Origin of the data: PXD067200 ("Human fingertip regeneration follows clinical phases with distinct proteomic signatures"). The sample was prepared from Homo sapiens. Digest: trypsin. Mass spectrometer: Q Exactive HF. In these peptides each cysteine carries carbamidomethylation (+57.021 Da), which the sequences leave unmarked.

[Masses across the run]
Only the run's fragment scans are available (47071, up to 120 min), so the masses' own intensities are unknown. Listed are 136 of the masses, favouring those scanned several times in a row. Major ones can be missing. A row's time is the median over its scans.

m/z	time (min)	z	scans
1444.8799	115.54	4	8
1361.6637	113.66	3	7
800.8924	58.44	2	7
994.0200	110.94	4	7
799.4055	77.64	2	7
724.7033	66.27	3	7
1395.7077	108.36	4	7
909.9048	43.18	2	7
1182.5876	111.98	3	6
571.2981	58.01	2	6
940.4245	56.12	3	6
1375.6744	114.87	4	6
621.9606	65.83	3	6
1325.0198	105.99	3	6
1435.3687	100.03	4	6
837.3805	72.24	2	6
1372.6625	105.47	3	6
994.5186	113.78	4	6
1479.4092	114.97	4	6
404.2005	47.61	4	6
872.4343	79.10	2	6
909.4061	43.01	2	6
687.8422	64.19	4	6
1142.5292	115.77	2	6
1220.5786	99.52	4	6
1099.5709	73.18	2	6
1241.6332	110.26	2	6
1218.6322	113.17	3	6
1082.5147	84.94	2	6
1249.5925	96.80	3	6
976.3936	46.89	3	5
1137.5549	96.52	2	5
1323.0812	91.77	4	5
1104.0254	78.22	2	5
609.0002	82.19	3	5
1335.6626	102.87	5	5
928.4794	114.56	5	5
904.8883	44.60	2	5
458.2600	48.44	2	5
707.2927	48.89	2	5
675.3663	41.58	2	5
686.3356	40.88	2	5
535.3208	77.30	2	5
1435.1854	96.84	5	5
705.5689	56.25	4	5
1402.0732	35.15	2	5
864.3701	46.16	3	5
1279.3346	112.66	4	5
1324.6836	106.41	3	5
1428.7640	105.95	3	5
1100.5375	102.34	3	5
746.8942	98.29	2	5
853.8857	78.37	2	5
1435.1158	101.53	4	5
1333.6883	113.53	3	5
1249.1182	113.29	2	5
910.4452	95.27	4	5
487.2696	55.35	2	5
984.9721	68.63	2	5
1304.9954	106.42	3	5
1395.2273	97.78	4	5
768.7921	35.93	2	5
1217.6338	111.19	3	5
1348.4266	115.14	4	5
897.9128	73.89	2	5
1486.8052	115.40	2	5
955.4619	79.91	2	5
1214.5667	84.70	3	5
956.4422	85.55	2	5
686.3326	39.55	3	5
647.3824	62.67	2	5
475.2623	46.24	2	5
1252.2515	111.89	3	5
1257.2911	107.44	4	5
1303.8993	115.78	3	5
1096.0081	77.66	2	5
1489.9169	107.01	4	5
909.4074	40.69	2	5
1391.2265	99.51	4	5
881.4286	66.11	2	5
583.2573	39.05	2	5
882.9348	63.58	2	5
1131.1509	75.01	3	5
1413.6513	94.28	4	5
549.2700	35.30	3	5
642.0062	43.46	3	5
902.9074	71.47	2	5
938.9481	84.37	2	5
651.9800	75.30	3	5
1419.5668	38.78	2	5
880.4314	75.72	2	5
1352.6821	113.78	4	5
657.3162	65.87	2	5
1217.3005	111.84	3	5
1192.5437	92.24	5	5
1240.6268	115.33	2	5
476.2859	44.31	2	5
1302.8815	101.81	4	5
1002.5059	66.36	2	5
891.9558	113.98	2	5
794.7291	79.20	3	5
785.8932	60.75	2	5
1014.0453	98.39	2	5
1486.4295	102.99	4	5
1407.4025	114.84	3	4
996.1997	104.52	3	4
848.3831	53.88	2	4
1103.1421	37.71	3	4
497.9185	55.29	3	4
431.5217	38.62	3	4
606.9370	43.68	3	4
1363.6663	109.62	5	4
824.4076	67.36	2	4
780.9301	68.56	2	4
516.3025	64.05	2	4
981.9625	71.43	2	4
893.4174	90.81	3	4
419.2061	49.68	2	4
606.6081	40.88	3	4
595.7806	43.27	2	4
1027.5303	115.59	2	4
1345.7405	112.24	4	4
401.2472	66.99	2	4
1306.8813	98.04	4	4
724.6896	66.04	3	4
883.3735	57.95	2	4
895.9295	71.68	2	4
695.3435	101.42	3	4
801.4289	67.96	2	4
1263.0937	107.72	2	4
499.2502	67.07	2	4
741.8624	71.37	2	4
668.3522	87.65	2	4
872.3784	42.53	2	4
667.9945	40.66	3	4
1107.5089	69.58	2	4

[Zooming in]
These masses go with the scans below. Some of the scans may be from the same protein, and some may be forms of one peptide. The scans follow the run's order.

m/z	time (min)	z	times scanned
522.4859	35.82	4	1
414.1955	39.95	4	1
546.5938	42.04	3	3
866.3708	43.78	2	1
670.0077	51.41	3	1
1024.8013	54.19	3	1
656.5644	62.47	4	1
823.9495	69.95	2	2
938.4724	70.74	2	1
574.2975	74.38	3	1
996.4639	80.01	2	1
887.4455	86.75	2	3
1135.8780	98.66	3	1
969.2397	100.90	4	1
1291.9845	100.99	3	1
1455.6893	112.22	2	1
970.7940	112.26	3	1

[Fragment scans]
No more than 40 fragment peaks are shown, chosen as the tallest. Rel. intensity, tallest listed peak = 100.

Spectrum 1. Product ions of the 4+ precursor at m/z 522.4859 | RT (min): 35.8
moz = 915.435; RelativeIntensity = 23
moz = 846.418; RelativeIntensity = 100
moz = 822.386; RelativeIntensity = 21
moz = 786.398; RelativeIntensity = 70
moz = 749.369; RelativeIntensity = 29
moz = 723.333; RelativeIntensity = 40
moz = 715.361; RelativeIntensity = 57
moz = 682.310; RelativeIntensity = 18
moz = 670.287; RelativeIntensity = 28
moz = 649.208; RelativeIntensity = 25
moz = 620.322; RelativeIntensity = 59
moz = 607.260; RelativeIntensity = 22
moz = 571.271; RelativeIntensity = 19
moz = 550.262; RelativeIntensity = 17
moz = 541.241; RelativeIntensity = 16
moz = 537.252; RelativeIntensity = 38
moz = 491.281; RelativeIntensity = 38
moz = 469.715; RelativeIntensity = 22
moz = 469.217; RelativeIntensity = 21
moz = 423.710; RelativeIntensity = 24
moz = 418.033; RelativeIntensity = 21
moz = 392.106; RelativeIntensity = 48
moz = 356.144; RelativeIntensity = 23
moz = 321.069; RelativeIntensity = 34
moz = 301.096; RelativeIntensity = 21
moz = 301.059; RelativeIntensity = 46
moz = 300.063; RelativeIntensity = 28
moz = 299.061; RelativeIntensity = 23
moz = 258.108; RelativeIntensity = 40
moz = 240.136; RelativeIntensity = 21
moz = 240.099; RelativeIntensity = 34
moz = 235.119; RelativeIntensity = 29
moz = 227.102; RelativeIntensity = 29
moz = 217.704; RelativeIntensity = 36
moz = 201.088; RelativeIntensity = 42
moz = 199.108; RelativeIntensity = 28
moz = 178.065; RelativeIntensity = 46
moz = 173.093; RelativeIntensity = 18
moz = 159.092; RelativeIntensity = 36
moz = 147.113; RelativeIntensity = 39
Proposed sequence: HRQDWVDSGCPEESKEK, 0.99
Protein: Plexin domain-containing protein 2 (PLXDC2, Q6UX71)
Marked peaks:
147.113 y1
491.281 y4
620.322 y5
749.369 y6
846.418 y7
423.710 y7^2
537.252 b4
723.333 b5
469.217 b7^2
541.241 b9^2
356.144 int PEE
571.271 int PEESK
159.092 Imm-W
469.715 b7^2+i

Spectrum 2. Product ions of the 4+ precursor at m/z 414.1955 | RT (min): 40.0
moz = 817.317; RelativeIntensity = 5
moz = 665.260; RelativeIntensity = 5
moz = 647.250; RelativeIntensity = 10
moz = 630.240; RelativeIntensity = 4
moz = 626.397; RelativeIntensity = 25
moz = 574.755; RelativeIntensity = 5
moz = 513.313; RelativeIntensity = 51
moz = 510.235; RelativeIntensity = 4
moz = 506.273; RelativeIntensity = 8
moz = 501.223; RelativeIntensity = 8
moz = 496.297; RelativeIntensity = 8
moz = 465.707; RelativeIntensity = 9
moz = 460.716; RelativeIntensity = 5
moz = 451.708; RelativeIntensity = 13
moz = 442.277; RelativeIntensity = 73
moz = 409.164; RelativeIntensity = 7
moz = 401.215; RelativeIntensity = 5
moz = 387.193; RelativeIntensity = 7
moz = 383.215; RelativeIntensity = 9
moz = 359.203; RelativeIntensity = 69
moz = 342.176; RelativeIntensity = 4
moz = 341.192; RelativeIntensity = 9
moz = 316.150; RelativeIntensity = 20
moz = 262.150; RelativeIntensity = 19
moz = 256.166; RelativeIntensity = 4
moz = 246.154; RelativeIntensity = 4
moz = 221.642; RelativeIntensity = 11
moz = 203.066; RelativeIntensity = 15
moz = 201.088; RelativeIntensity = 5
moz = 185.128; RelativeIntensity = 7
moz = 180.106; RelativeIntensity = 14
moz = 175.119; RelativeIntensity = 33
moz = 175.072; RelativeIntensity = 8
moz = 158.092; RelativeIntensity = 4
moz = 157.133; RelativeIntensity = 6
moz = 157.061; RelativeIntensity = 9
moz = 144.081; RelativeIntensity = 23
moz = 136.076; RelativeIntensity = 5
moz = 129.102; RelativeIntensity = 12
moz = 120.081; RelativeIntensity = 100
Proposed sequence: ESSSHHP(ox)GIAEFPSR, 0.35
Protein: Fibrinogen alpha chain (FGA, P02671), if the peptide is right
Marked peaks:
175.119 y1
262.150 y2
359.203 y3
180.106 y3^2
506.273 y4
665.260 b6
510.235 b10^2
574.755 b11^2
158.092 y1-NH3
341.192 y3-H2O
342.176 y3-NH3
401.215 y7-H2O^2
647.250 b6-H2O
817.317 b8-H2O
409.164 b8-H2O^2
465.707 b9-H2O^2
501.223 b10-H2O^2
157.061 int SS-H2O
157.133 int IA-CO
175.072 int SS
185.128 int IA
201.088 int AE
120.081 Imm-F

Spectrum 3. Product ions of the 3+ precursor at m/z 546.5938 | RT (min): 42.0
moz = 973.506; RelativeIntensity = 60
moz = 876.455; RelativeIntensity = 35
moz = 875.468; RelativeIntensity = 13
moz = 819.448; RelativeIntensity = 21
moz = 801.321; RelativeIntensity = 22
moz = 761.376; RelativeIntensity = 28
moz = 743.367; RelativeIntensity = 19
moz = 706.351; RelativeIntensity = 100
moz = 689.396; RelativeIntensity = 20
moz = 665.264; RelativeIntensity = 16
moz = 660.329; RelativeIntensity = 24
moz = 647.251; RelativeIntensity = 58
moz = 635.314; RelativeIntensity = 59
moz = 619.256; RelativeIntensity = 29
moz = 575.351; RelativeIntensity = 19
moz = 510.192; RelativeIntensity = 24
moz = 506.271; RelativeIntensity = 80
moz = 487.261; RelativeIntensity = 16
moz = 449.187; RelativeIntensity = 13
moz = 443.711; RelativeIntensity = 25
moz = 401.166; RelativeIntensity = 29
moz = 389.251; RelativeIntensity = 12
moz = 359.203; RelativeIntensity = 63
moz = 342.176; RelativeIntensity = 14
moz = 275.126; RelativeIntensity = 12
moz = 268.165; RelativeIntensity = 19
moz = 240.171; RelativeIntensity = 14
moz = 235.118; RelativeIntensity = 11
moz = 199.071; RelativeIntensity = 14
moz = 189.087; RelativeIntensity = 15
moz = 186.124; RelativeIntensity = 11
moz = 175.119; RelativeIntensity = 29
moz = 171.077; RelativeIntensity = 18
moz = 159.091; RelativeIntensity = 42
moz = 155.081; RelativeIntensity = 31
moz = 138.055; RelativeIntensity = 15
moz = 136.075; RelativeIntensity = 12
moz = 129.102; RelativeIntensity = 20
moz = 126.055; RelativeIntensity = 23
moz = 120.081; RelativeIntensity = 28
Proposed sequence: ESSSHHPGIAEFPSR, 0.99
Protein: Fibrinogen alpha chain (FGA, P02671)
Marked peaks:
175.119 y1
359.203 y3
506.271 y4
635.314 y5
706.351 y6
876.455 y8
973.506 y9
487.261 y9^2
665.264 b6
342.176 y3-NH3
199.071 b2-H2O
510.192 b5-H2O
647.251 b6-H2O
801.321 b8-H2O
401.166 b8-H2O^2
189.087 a2
155.081 int PG
235.118 int HP
268.165 int PGI
275.126 int HH
449.187 int SSHH
120.081 Imm-F

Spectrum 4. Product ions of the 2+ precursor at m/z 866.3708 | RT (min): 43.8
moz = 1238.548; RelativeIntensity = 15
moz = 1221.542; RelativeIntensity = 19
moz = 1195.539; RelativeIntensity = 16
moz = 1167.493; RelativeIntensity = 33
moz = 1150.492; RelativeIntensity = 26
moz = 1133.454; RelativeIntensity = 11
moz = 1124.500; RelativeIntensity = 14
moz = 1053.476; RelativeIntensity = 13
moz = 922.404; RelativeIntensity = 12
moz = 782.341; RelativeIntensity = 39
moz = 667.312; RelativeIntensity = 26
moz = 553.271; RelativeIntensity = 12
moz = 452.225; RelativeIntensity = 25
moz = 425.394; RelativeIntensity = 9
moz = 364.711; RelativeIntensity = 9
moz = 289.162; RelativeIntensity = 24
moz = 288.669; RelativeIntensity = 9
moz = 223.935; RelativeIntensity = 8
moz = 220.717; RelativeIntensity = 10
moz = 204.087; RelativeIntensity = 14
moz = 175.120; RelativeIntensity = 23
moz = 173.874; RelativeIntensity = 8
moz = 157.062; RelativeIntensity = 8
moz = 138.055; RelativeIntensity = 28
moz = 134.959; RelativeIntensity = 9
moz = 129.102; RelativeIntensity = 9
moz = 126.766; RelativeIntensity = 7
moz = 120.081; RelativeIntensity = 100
Proposed sequence: GDFSSANNR(cit)DNTYNR, 0.98
Protein: Fibrinogen alpha chain (FGA, P02671)
Marked peaks:
175.120 y1
289.162 y2
452.225 y3
553.271 y4
667.312 y5
782.341 y6
1053.476 y8
1167.493 y9
1238.548 y10
922.404 y7-NH3
1150.492 y9-NH3
1221.542 y10-NH3
120.081 Imm-F

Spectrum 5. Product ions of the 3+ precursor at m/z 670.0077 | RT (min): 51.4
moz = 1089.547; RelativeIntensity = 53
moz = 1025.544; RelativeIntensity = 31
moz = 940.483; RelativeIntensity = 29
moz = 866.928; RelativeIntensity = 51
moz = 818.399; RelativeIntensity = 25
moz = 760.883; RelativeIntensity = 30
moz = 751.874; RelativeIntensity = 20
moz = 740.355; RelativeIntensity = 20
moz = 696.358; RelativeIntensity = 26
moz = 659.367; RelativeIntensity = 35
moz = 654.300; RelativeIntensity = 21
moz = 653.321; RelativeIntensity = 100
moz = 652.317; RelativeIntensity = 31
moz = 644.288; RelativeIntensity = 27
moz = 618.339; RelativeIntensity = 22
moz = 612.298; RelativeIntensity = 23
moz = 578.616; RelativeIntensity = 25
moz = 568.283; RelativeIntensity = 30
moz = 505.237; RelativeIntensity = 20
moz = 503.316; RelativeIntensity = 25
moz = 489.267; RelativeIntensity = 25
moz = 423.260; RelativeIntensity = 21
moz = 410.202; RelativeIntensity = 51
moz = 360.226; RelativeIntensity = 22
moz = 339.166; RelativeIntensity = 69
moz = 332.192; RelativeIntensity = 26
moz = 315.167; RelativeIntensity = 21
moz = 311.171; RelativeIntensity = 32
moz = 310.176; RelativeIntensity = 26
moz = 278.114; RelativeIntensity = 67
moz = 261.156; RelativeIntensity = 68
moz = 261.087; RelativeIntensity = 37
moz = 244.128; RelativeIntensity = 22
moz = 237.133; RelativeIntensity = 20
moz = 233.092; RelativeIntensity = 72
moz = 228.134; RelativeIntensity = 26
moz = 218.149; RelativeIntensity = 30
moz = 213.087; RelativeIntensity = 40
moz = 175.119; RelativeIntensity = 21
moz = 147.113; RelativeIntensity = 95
Proposed sequence: INM(ox)AHLCIVGSHAVN(deam)GVAK, 0.70
Protein: Glycogen phosphorylase, liver form (PYGL, P06737), if the peptide is right
Marked peaks:
147.113 y1
218.149 y2
489.267 y5
659.367 y7
940.483 y10
228.134 b2
311.171 b3-CH4SO

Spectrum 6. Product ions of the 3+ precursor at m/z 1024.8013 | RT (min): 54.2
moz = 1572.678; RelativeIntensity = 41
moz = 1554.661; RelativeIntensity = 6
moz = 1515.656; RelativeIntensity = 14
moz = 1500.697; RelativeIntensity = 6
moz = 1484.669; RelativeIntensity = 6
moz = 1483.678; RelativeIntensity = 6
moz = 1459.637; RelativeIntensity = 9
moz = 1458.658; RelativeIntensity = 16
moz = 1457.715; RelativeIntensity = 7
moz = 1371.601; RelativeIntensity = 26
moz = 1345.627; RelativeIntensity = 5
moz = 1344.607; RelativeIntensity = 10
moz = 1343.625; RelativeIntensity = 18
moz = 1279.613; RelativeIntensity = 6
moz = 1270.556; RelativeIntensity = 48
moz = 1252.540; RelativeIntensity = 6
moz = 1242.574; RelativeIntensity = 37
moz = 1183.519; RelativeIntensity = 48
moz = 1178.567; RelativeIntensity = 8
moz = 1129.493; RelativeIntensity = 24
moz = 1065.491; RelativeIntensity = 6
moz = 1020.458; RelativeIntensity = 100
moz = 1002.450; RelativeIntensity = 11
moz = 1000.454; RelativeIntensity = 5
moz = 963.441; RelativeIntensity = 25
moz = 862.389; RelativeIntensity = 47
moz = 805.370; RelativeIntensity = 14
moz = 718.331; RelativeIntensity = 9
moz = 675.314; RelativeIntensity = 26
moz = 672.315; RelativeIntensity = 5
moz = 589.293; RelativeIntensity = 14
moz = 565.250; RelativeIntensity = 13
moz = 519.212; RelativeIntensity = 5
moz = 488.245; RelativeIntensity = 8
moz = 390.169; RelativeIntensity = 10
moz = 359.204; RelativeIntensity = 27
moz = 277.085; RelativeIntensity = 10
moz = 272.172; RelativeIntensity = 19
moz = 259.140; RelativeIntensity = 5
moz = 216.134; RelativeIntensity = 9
Proposed sequence: M(ox)ELERPGGNEITR(cit)GGSTSYGTGSETESPR, 0.90
Protein: Fibrinogen alpha chain (FGA, P02671)
Marked peaks:
272.172 y2
359.204 y3
488.245 y4
589.293 y5
718.331 y6
805.370 y7
862.389 y8
963.441 y9
1020.458 y10
1183.519 y11
1270.556 y12
1371.601 y13
1515.656 y15
1572.678 y16
277.085 b2
390.169 b3
519.212 b4
675.314 b5
1000.454 b9
1129.493 b10
565.250 b10^2
1242.574 b11
1343.625 b12
672.315 b12^2
1500.697 b13
1002.450 y10-H2O
1252.540 y12-H2O
1554.661 y16-H2O
1065.491 b10-CH4SO
1483.678 b13-NH3
259.140 int TR(cit)
1484.669 b13-NH3+i

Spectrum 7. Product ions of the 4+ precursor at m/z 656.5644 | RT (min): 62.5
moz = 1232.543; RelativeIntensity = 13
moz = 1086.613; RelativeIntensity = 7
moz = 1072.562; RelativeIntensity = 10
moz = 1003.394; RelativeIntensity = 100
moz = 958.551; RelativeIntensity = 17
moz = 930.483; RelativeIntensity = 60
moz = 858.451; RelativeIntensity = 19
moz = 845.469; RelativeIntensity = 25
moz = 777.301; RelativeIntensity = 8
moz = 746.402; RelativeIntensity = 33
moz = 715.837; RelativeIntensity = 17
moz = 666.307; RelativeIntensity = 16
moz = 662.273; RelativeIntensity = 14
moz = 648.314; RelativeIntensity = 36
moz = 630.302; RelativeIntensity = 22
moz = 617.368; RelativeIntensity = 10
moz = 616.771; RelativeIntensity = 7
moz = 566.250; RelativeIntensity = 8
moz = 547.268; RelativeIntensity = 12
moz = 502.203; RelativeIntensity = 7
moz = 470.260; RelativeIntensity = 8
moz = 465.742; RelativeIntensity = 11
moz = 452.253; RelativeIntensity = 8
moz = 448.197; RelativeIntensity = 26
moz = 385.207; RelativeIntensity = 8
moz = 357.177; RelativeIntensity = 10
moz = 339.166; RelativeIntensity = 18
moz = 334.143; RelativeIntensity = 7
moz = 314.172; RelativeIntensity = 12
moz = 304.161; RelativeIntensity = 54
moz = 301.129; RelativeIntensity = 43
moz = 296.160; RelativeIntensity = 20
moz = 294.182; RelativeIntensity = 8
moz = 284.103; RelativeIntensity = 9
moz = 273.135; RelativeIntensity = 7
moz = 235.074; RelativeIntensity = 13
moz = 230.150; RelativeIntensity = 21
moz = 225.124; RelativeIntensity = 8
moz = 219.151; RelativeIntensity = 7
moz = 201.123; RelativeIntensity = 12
Proposed sequence: YHFVTPLTSM(ox)VVTKPEDNEDER, 0.99
Protein: Inter-alpha-trypsin inhibitor heavy chain H3 (ITIH3, Q06033)
Marked peaks:
304.161 y2
662.273 y5
777.301 y6
1003.394 y8
502.203 y8^2
566.250 y9^2
1232.543 y10
616.771 y10^2
666.307 y11^2
715.837 y12^2
301.129 b2
448.197 b3
547.268 b4
648.314 b5
858.451 b7
630.302 b5-H2O
273.135 a2
201.123 int VT
230.150 int TK
235.074 int SM(ox)
334.143 int SM(ox)V

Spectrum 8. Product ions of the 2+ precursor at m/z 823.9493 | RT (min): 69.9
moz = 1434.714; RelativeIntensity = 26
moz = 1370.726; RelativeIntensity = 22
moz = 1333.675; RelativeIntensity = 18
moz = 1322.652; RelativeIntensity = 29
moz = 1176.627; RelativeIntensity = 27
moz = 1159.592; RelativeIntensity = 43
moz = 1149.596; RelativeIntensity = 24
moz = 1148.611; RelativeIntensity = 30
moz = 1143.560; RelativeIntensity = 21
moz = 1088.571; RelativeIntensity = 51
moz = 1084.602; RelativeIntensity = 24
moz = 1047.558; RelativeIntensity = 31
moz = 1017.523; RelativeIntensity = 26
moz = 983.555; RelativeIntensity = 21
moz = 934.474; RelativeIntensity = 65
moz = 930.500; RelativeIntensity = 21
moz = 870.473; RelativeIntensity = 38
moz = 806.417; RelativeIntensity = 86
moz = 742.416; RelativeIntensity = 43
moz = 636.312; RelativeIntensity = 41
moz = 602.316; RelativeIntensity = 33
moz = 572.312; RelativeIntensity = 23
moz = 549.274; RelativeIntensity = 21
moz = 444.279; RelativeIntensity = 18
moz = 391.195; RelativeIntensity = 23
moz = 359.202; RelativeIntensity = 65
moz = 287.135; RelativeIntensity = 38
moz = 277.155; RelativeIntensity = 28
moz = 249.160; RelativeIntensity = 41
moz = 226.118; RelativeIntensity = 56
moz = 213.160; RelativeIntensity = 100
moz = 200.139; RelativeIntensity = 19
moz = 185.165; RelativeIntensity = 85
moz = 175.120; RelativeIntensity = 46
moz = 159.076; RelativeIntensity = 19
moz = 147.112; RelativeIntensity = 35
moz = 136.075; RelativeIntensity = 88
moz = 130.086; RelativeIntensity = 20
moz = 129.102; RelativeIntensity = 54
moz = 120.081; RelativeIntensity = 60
Proposed sequence: VITGQTLQGLSNLM(ox)R, 0.99
Protein: Matrix-remodeling-associated protein 5 (MXRA5, Q9NR99)
Marked peaks:
175.120 y1
549.274 y4
636.312 y5
806.417 y7
934.474 y8
1047.558 y9
1148.611 y10
1333.675 y12
1434.714 y13
213.160 b2
572.312 y5-CH4SO
742.416 y7-CH4SO
870.473 y8-CH4SO
983.555 y9-CH4SO
1084.602 y10-CH4SO
1370.726 y13-CH4SO
185.165 a2
287.135 int TGQ

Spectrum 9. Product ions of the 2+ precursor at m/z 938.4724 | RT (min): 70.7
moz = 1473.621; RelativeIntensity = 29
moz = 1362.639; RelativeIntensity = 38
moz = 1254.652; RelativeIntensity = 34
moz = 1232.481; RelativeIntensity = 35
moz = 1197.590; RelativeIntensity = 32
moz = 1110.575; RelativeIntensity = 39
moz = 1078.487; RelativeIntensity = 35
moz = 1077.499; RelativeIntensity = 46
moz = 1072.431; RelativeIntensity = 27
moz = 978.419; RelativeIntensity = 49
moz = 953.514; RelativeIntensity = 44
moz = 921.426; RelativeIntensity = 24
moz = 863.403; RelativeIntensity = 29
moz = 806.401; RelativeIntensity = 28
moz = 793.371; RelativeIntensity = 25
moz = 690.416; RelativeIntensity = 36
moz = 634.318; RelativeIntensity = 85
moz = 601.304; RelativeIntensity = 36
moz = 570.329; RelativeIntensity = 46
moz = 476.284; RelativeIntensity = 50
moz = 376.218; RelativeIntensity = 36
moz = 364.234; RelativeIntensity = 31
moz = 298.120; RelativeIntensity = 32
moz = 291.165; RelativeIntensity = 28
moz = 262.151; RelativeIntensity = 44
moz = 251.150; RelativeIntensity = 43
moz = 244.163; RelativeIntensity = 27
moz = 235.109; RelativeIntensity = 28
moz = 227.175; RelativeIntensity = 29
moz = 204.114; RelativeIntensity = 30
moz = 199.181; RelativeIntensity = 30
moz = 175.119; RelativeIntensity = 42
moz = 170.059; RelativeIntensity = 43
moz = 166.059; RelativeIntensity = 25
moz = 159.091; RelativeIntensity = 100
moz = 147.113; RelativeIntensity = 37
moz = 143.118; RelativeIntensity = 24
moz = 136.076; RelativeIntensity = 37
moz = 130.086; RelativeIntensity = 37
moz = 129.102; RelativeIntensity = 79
Proposed sequence: LITSVADVVN(deam)NDPM(ox)VGSK, 0.80 / LITSVADVVNN(deam)DPM(ox)VGSK, 0.05
Localization is not certain.
Protein: Glycogen phosphorylase, liver form (PYGL, P06737)
Marked peaks for the first candidate:
147.113 y1
291.165 y3
634.318 y6
863.403 y8
978.419 y9
1077.499 y10
1362.639 y13
227.175 b2
129.102 y1-H2O
130.086 y1-NH3
1110.575 b11-NH3
199.181 a2

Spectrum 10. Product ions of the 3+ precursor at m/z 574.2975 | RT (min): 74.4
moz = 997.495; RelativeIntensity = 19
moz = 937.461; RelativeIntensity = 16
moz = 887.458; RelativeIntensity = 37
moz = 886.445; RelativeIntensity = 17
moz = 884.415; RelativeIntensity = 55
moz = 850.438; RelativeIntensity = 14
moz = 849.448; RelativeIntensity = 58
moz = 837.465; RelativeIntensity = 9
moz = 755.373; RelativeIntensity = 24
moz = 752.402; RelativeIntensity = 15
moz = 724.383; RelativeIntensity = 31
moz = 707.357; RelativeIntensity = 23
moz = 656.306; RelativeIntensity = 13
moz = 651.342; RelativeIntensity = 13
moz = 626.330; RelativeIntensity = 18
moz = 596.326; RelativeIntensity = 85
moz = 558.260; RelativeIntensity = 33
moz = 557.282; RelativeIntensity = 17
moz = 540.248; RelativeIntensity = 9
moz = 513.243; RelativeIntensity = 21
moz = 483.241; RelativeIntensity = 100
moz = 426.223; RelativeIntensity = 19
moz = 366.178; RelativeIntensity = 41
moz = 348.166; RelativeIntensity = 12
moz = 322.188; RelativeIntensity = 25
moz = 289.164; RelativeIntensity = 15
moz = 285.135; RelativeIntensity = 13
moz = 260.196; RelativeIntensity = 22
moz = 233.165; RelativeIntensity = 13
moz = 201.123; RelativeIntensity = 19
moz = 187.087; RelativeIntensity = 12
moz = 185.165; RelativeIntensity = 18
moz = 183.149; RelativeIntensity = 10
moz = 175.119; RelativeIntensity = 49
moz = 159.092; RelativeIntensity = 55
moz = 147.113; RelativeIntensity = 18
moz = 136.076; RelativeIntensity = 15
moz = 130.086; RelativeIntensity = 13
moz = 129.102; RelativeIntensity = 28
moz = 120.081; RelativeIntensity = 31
Proposed sequence: DLHFLEELQLGHNR, 0.99
Protein: Insulin-like growth factor-binding protein complex acid labile subunit (IGFALS, P35858)
Marked peaks:
175.119 y1
289.164 y2
426.223 y3
483.241 y4
596.326 y5
724.383 y6
837.465 y7
366.178 b3
513.243 b4
626.330 b5
755.373 b6
884.415 b7
997.495 b8
707.357 y6-NH3
348.166 b3-H2O
201.123 a2
285.135 int HF
120.081 Imm-F

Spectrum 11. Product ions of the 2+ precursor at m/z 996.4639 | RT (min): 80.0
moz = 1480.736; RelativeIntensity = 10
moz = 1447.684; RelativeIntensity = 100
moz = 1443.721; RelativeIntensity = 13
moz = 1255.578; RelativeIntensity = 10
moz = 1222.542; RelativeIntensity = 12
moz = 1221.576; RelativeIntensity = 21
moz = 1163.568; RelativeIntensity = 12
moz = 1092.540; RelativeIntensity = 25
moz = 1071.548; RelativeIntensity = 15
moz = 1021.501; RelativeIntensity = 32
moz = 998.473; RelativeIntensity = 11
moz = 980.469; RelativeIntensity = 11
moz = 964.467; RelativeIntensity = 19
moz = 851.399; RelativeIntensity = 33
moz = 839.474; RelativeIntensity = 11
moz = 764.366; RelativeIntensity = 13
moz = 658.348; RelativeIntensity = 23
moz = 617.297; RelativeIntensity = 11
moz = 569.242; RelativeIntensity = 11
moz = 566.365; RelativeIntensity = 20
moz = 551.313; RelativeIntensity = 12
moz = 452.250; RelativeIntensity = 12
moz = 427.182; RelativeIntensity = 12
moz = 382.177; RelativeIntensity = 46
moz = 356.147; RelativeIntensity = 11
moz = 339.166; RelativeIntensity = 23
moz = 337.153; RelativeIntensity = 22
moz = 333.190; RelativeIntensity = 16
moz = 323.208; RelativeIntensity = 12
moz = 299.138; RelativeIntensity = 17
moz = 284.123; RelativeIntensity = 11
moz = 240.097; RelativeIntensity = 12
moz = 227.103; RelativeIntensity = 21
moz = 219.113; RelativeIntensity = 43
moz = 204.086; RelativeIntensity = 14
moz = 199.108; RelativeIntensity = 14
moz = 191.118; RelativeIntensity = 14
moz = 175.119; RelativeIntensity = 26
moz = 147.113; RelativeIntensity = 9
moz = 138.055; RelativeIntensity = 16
Proposed sequence: not identified

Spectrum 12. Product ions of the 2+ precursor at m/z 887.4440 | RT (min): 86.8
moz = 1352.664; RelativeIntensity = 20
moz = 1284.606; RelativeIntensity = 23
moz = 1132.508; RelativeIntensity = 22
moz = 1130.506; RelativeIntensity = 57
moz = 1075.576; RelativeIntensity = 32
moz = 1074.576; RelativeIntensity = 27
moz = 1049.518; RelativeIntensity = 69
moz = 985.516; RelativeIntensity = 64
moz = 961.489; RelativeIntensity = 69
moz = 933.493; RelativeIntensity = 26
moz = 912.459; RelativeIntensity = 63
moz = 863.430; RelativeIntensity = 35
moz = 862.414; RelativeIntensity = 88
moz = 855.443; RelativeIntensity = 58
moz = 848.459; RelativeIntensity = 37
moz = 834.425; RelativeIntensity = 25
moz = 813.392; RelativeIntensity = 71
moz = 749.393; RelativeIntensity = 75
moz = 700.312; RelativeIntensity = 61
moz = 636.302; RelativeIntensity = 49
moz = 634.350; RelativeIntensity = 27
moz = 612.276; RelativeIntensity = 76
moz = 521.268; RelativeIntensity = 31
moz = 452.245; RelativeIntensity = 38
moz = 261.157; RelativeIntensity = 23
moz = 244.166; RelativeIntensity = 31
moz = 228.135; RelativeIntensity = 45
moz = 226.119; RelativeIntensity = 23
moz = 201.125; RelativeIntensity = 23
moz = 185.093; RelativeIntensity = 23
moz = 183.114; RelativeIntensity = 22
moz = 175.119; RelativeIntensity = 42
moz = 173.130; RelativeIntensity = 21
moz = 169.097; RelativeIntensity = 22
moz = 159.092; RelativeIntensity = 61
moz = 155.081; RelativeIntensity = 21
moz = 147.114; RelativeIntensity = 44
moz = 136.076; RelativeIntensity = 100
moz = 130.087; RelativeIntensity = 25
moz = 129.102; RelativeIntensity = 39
Proposed sequence: (pyro)-QLLNCLHVITM(ox)YNR, 0.99
Protein: Glycogen phosphorylase, liver form (PYGL, P06737)
Marked peaks:
175.119 y1
700.312 y5
813.392 y6
912.459 y7
1049.518 y8
452.245 b4
612.276 b5
862.414 b7
961.489 b8
1074.576 b9
749.393 y6-CH4SO
848.459 y7-CH4SO
985.516 y8-CH4SO
834.425 a7
933.493 a8
855.443 prec-CH4SO^2
228.135 int LN
136.076 Imm-Y
1075.576 b9+i

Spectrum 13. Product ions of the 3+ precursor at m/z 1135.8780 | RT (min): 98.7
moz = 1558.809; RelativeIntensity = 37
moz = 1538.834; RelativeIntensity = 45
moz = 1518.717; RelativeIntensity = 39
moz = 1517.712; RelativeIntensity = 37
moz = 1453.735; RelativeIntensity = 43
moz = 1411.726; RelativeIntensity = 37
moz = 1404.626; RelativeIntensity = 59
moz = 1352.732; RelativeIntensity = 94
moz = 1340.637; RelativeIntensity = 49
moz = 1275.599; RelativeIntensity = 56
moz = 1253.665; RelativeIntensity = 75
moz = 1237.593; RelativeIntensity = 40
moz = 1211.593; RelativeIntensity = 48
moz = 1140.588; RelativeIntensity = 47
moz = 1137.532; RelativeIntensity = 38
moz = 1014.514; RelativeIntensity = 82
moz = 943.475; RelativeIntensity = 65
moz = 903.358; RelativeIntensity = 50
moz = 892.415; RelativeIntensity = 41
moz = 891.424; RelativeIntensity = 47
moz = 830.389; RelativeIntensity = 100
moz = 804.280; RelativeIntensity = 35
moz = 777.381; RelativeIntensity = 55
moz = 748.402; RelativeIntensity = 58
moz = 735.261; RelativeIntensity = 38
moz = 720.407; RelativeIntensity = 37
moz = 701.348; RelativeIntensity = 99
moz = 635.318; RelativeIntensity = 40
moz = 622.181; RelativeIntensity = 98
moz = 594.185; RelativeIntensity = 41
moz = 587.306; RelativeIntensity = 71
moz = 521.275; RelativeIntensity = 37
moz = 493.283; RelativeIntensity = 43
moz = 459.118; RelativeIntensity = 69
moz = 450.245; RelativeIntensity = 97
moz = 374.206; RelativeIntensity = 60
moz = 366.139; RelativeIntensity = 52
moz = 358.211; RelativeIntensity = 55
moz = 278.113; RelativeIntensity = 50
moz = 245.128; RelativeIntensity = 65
Proposed sequence: FPLYNLGFGNNLNYNFLENM(ox)ALENHGFAR, 0.98
Protein: Inter-alpha-trypsin inhibitor heavy chain H3 (ITIH3, Q06033)
Marked peaks:
450.245 y4
587.306 y5
701.348 y6
830.389 y7
943.475 y8
1014.514 y9
1275.599 y11
1404.626 y12
1517.712 y13
245.128 b2
358.211 b3
521.275 b4
635.318 b5
748.402 b6
1237.593 b11
1211.593 y11-CH4SO
1340.637 y12-CH4SO
493.283 a4
720.407 a6
278.113 int YN
374.206 int PLY
1518.717 y13+i

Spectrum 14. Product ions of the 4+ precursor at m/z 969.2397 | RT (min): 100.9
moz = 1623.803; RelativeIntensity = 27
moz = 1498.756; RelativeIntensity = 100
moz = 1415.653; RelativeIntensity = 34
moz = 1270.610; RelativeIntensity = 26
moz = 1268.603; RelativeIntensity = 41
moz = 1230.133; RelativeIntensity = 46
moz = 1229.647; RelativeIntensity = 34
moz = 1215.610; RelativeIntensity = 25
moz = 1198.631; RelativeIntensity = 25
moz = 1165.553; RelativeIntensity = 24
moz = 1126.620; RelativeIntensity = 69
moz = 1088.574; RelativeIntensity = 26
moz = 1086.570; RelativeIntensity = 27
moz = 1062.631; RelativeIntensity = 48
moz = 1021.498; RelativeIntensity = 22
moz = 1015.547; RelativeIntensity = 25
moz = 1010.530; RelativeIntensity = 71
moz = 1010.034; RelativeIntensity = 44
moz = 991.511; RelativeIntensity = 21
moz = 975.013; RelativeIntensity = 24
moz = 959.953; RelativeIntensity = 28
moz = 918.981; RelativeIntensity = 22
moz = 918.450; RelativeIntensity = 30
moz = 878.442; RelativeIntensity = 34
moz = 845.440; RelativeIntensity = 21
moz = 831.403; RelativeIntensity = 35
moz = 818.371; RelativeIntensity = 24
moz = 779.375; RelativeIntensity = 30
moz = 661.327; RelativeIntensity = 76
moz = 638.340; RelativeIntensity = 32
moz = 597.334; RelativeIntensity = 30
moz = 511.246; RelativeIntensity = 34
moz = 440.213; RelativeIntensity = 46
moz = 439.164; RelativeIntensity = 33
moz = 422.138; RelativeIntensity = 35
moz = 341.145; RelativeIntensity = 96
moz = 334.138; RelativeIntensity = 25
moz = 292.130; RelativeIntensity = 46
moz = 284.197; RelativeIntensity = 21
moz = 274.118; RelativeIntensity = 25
Proposed sequence: FGSTRGAGTVFDAFPDQVAIQLN(deam)DTHPALAIPELM(ox)R with an M+1 precursor, 0.40 / FGSTRGAGTVFDAFPDQVAIQ(deam)LNDTHPALAIPELM(ox)R with an M+1 precursor, 0.15
Protein: Glycogen phosphorylase, liver form (PYGL, P06737), if the peptide is right
Marked peaks for the first candidate:
661.327 y5
1126.620 y10
975.013 y17^2
1010.530 y18^2
1230.133 y22^2
292.130 b3
597.334 y5-CH4SO
1062.631 y10-CH4SO
274.118 b3-H2O
818.371 b9-NH3
918.450 b18-H2O^2
284.197 int VAI
334.138 int FDA
341.145 int PDQ
440.213 int PDQV

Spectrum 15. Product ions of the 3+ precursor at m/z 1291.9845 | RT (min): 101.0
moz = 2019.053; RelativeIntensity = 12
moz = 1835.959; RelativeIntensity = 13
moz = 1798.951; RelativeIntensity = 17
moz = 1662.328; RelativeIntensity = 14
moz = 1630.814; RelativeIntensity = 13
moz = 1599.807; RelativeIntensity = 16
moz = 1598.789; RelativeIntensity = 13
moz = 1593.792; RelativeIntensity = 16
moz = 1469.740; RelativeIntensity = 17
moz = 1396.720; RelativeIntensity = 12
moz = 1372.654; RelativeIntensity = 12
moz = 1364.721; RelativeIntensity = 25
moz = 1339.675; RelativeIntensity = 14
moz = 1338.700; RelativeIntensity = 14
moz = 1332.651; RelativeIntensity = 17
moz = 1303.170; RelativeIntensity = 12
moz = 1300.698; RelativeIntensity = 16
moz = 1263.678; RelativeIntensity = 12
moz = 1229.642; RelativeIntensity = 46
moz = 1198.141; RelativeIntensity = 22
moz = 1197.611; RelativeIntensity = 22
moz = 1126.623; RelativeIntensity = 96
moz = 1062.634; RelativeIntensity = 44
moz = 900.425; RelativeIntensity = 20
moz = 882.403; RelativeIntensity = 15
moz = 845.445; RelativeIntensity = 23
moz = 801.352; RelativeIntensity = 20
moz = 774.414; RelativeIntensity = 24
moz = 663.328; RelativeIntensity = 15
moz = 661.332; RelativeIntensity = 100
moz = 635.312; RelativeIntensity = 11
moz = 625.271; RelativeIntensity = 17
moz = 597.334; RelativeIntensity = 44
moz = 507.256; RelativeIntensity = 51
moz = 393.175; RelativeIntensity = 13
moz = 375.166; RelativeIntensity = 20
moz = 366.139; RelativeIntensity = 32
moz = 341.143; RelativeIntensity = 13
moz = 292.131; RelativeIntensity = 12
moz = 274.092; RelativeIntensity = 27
Proposed sequence: FGSTRGAGTVFDAFPDQVAIQLNDTHPALAIPELM(ox)R with an M+2 precursor, 0.85
Protein: Glycogen phosphorylase, liver form (PYGL, P06737)
Marked peaks:
661.332 y5
774.414 y6
845.445 y7
1126.623 y10
1263.678 y11
1364.721 y12
1593.792 y14
2019.053 y18
1229.642 y22^2
1303.170 y23^2
1338.700 y24^2
1469.740 y26^2
1662.328 y31^2
292.131 b3
393.175 b4
597.334 y5-CH4SO
375.166 b4-H2O
341.143 int PDQ

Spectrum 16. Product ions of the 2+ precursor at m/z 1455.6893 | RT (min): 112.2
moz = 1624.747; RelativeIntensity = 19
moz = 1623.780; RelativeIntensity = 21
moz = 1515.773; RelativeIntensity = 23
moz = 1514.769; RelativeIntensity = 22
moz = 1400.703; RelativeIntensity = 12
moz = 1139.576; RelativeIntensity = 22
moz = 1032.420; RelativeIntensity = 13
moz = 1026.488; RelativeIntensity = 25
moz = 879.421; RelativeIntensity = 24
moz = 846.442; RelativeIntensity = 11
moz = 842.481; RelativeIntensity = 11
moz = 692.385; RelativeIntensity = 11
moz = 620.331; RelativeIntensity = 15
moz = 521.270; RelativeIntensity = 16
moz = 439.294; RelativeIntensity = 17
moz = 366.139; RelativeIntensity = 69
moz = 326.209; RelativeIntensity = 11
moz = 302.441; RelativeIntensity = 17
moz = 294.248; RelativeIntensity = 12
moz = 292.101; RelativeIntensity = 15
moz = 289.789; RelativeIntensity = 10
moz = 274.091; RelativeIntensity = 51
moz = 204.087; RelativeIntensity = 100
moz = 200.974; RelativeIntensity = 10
Proposed sequence: ILEDM(ox)QEEDYLNFILFSGDVSTWK with an M+2 precursor, 0.55
Protein: Inter-alpha-trypsin inhibitor heavy chain H3 (ITIH3, Q06033), if the peptide is right
Marked peaks:
521.270 y4
620.331 y5
879.421 y8
1026.488 y9
1139.576 y10

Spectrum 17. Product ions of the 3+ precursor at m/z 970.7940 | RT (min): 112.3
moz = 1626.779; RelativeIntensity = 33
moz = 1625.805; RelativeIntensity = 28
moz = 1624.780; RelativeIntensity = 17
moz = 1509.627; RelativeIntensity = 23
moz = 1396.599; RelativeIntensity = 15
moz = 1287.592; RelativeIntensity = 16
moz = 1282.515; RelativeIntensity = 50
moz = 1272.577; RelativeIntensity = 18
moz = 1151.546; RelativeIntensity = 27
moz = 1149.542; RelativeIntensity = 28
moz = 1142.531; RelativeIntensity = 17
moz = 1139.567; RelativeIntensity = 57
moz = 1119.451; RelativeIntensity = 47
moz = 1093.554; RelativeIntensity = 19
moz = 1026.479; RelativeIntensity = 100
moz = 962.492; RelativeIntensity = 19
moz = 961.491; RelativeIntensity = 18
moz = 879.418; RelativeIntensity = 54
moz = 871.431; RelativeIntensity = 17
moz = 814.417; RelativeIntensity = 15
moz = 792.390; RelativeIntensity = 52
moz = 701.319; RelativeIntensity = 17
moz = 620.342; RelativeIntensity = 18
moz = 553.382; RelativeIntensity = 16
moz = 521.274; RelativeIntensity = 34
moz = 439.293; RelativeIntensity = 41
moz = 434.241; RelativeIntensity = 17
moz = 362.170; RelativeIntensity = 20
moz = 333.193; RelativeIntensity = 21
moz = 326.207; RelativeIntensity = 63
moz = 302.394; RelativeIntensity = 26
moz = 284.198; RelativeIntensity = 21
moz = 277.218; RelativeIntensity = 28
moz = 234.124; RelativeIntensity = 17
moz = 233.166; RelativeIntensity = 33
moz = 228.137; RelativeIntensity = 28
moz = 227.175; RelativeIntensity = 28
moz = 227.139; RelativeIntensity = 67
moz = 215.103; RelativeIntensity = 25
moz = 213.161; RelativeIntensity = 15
Proposed sequence: ILEDM(ox)QEEDYLNFILFSGDVSTWK with an M+2 precursor, 0.98
Protein: Inter-alpha-trypsin inhibitor heavy chain H3 (ITIH3, Q06033)
Marked peaks:
333.193 y2
434.241 y3
521.274 y4
620.342 y5
792.390 y7
879.418 y8
1026.479 y9
1139.567 y10
227.175 b2
1119.451 b9
1282.515 b10
1509.627 b12
215.103 int DV

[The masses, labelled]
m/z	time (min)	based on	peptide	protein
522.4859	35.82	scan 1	HRQDWVDSGCPEESKEK	PLXDC2
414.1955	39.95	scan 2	ESSSHHP(ox)GIAEFPSR (only a guess)	FGA, if the peptide is right
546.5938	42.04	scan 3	ESSSHHPGIAEFPSR	FGA
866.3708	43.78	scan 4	GDFSSANNR(cit)DNTYNR	FGA
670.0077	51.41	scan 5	INM(ox)AHLCIVGSHAVN(deam)GVAK (uncertain)	PYGL, if the peptide is right
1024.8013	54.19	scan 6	M(ox)ELERPGGNEITR(cit)GGSTSYGTGSETESPR	FGA
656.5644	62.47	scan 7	YHFVTPLTSM(ox)VVTKPEDNEDER	ITIH3
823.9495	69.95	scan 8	VITGQTLQGLSNLM(ox)R	MXRA5
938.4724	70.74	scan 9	LITSVADVVN(deam)NDPM(ox)VGSK (site uncertain)	PYGL
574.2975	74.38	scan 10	DLHFLEELQLGHNR	IGFALS
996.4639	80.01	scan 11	unknown	-
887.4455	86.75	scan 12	(pyro)-QLLNCLHVITM(ox)YNR	PYGL
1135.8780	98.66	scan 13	FPLYNLGFGNNLNYNFLENM(ox)ALENHGFAR	ITIH3
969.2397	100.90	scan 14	FGSTRGAGTVFDAFPDQVAIQLN(deam)DTHPALAIPELM(ox)R with an M+1 precursor (only a guess)	PYGL, if the peptide is right
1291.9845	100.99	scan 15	FGSTRGAGTVFDAFPDQVAIQLNDTHPALAIPELM(ox)R with an M+2 precursor	PYGL
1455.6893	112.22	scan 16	ILEDM(ox)QEEDYLNFILFSGDVSTWK with an M+2 precursor (uncertain)	ITIH3, if the peptide is right
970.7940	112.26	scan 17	ILEDM(ox)QEEDYLNFILFSGDVSTWK with an M+2 precursor	ITIH3

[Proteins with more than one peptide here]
- Scans 3, 4 and 6: 3 peptides of Fibrinogen alpha chain (FGA, P02671). These scans cover residues 115-129, 259-287 and 559-573 of its 866 residues. Scan 2 may belong here too.
- Scans 7, 13 and 17: 3 peptides of Inter-alpha-trypsin inhibitor heavy chain H3 (ITIH3, Q06033). These scans cover residues 310-333, 420-448 and 592-613 of its 890 residues. Scan 16 may belong here too.
- Scans 9, 12 and 15: 3 peptides of Glycogen phosphorylase, liver form (PYGL, P06737). These scans cover residues 317-352, 577-590 and 623-640 of its 847 residues. Scans 5 and 14 may belong here too.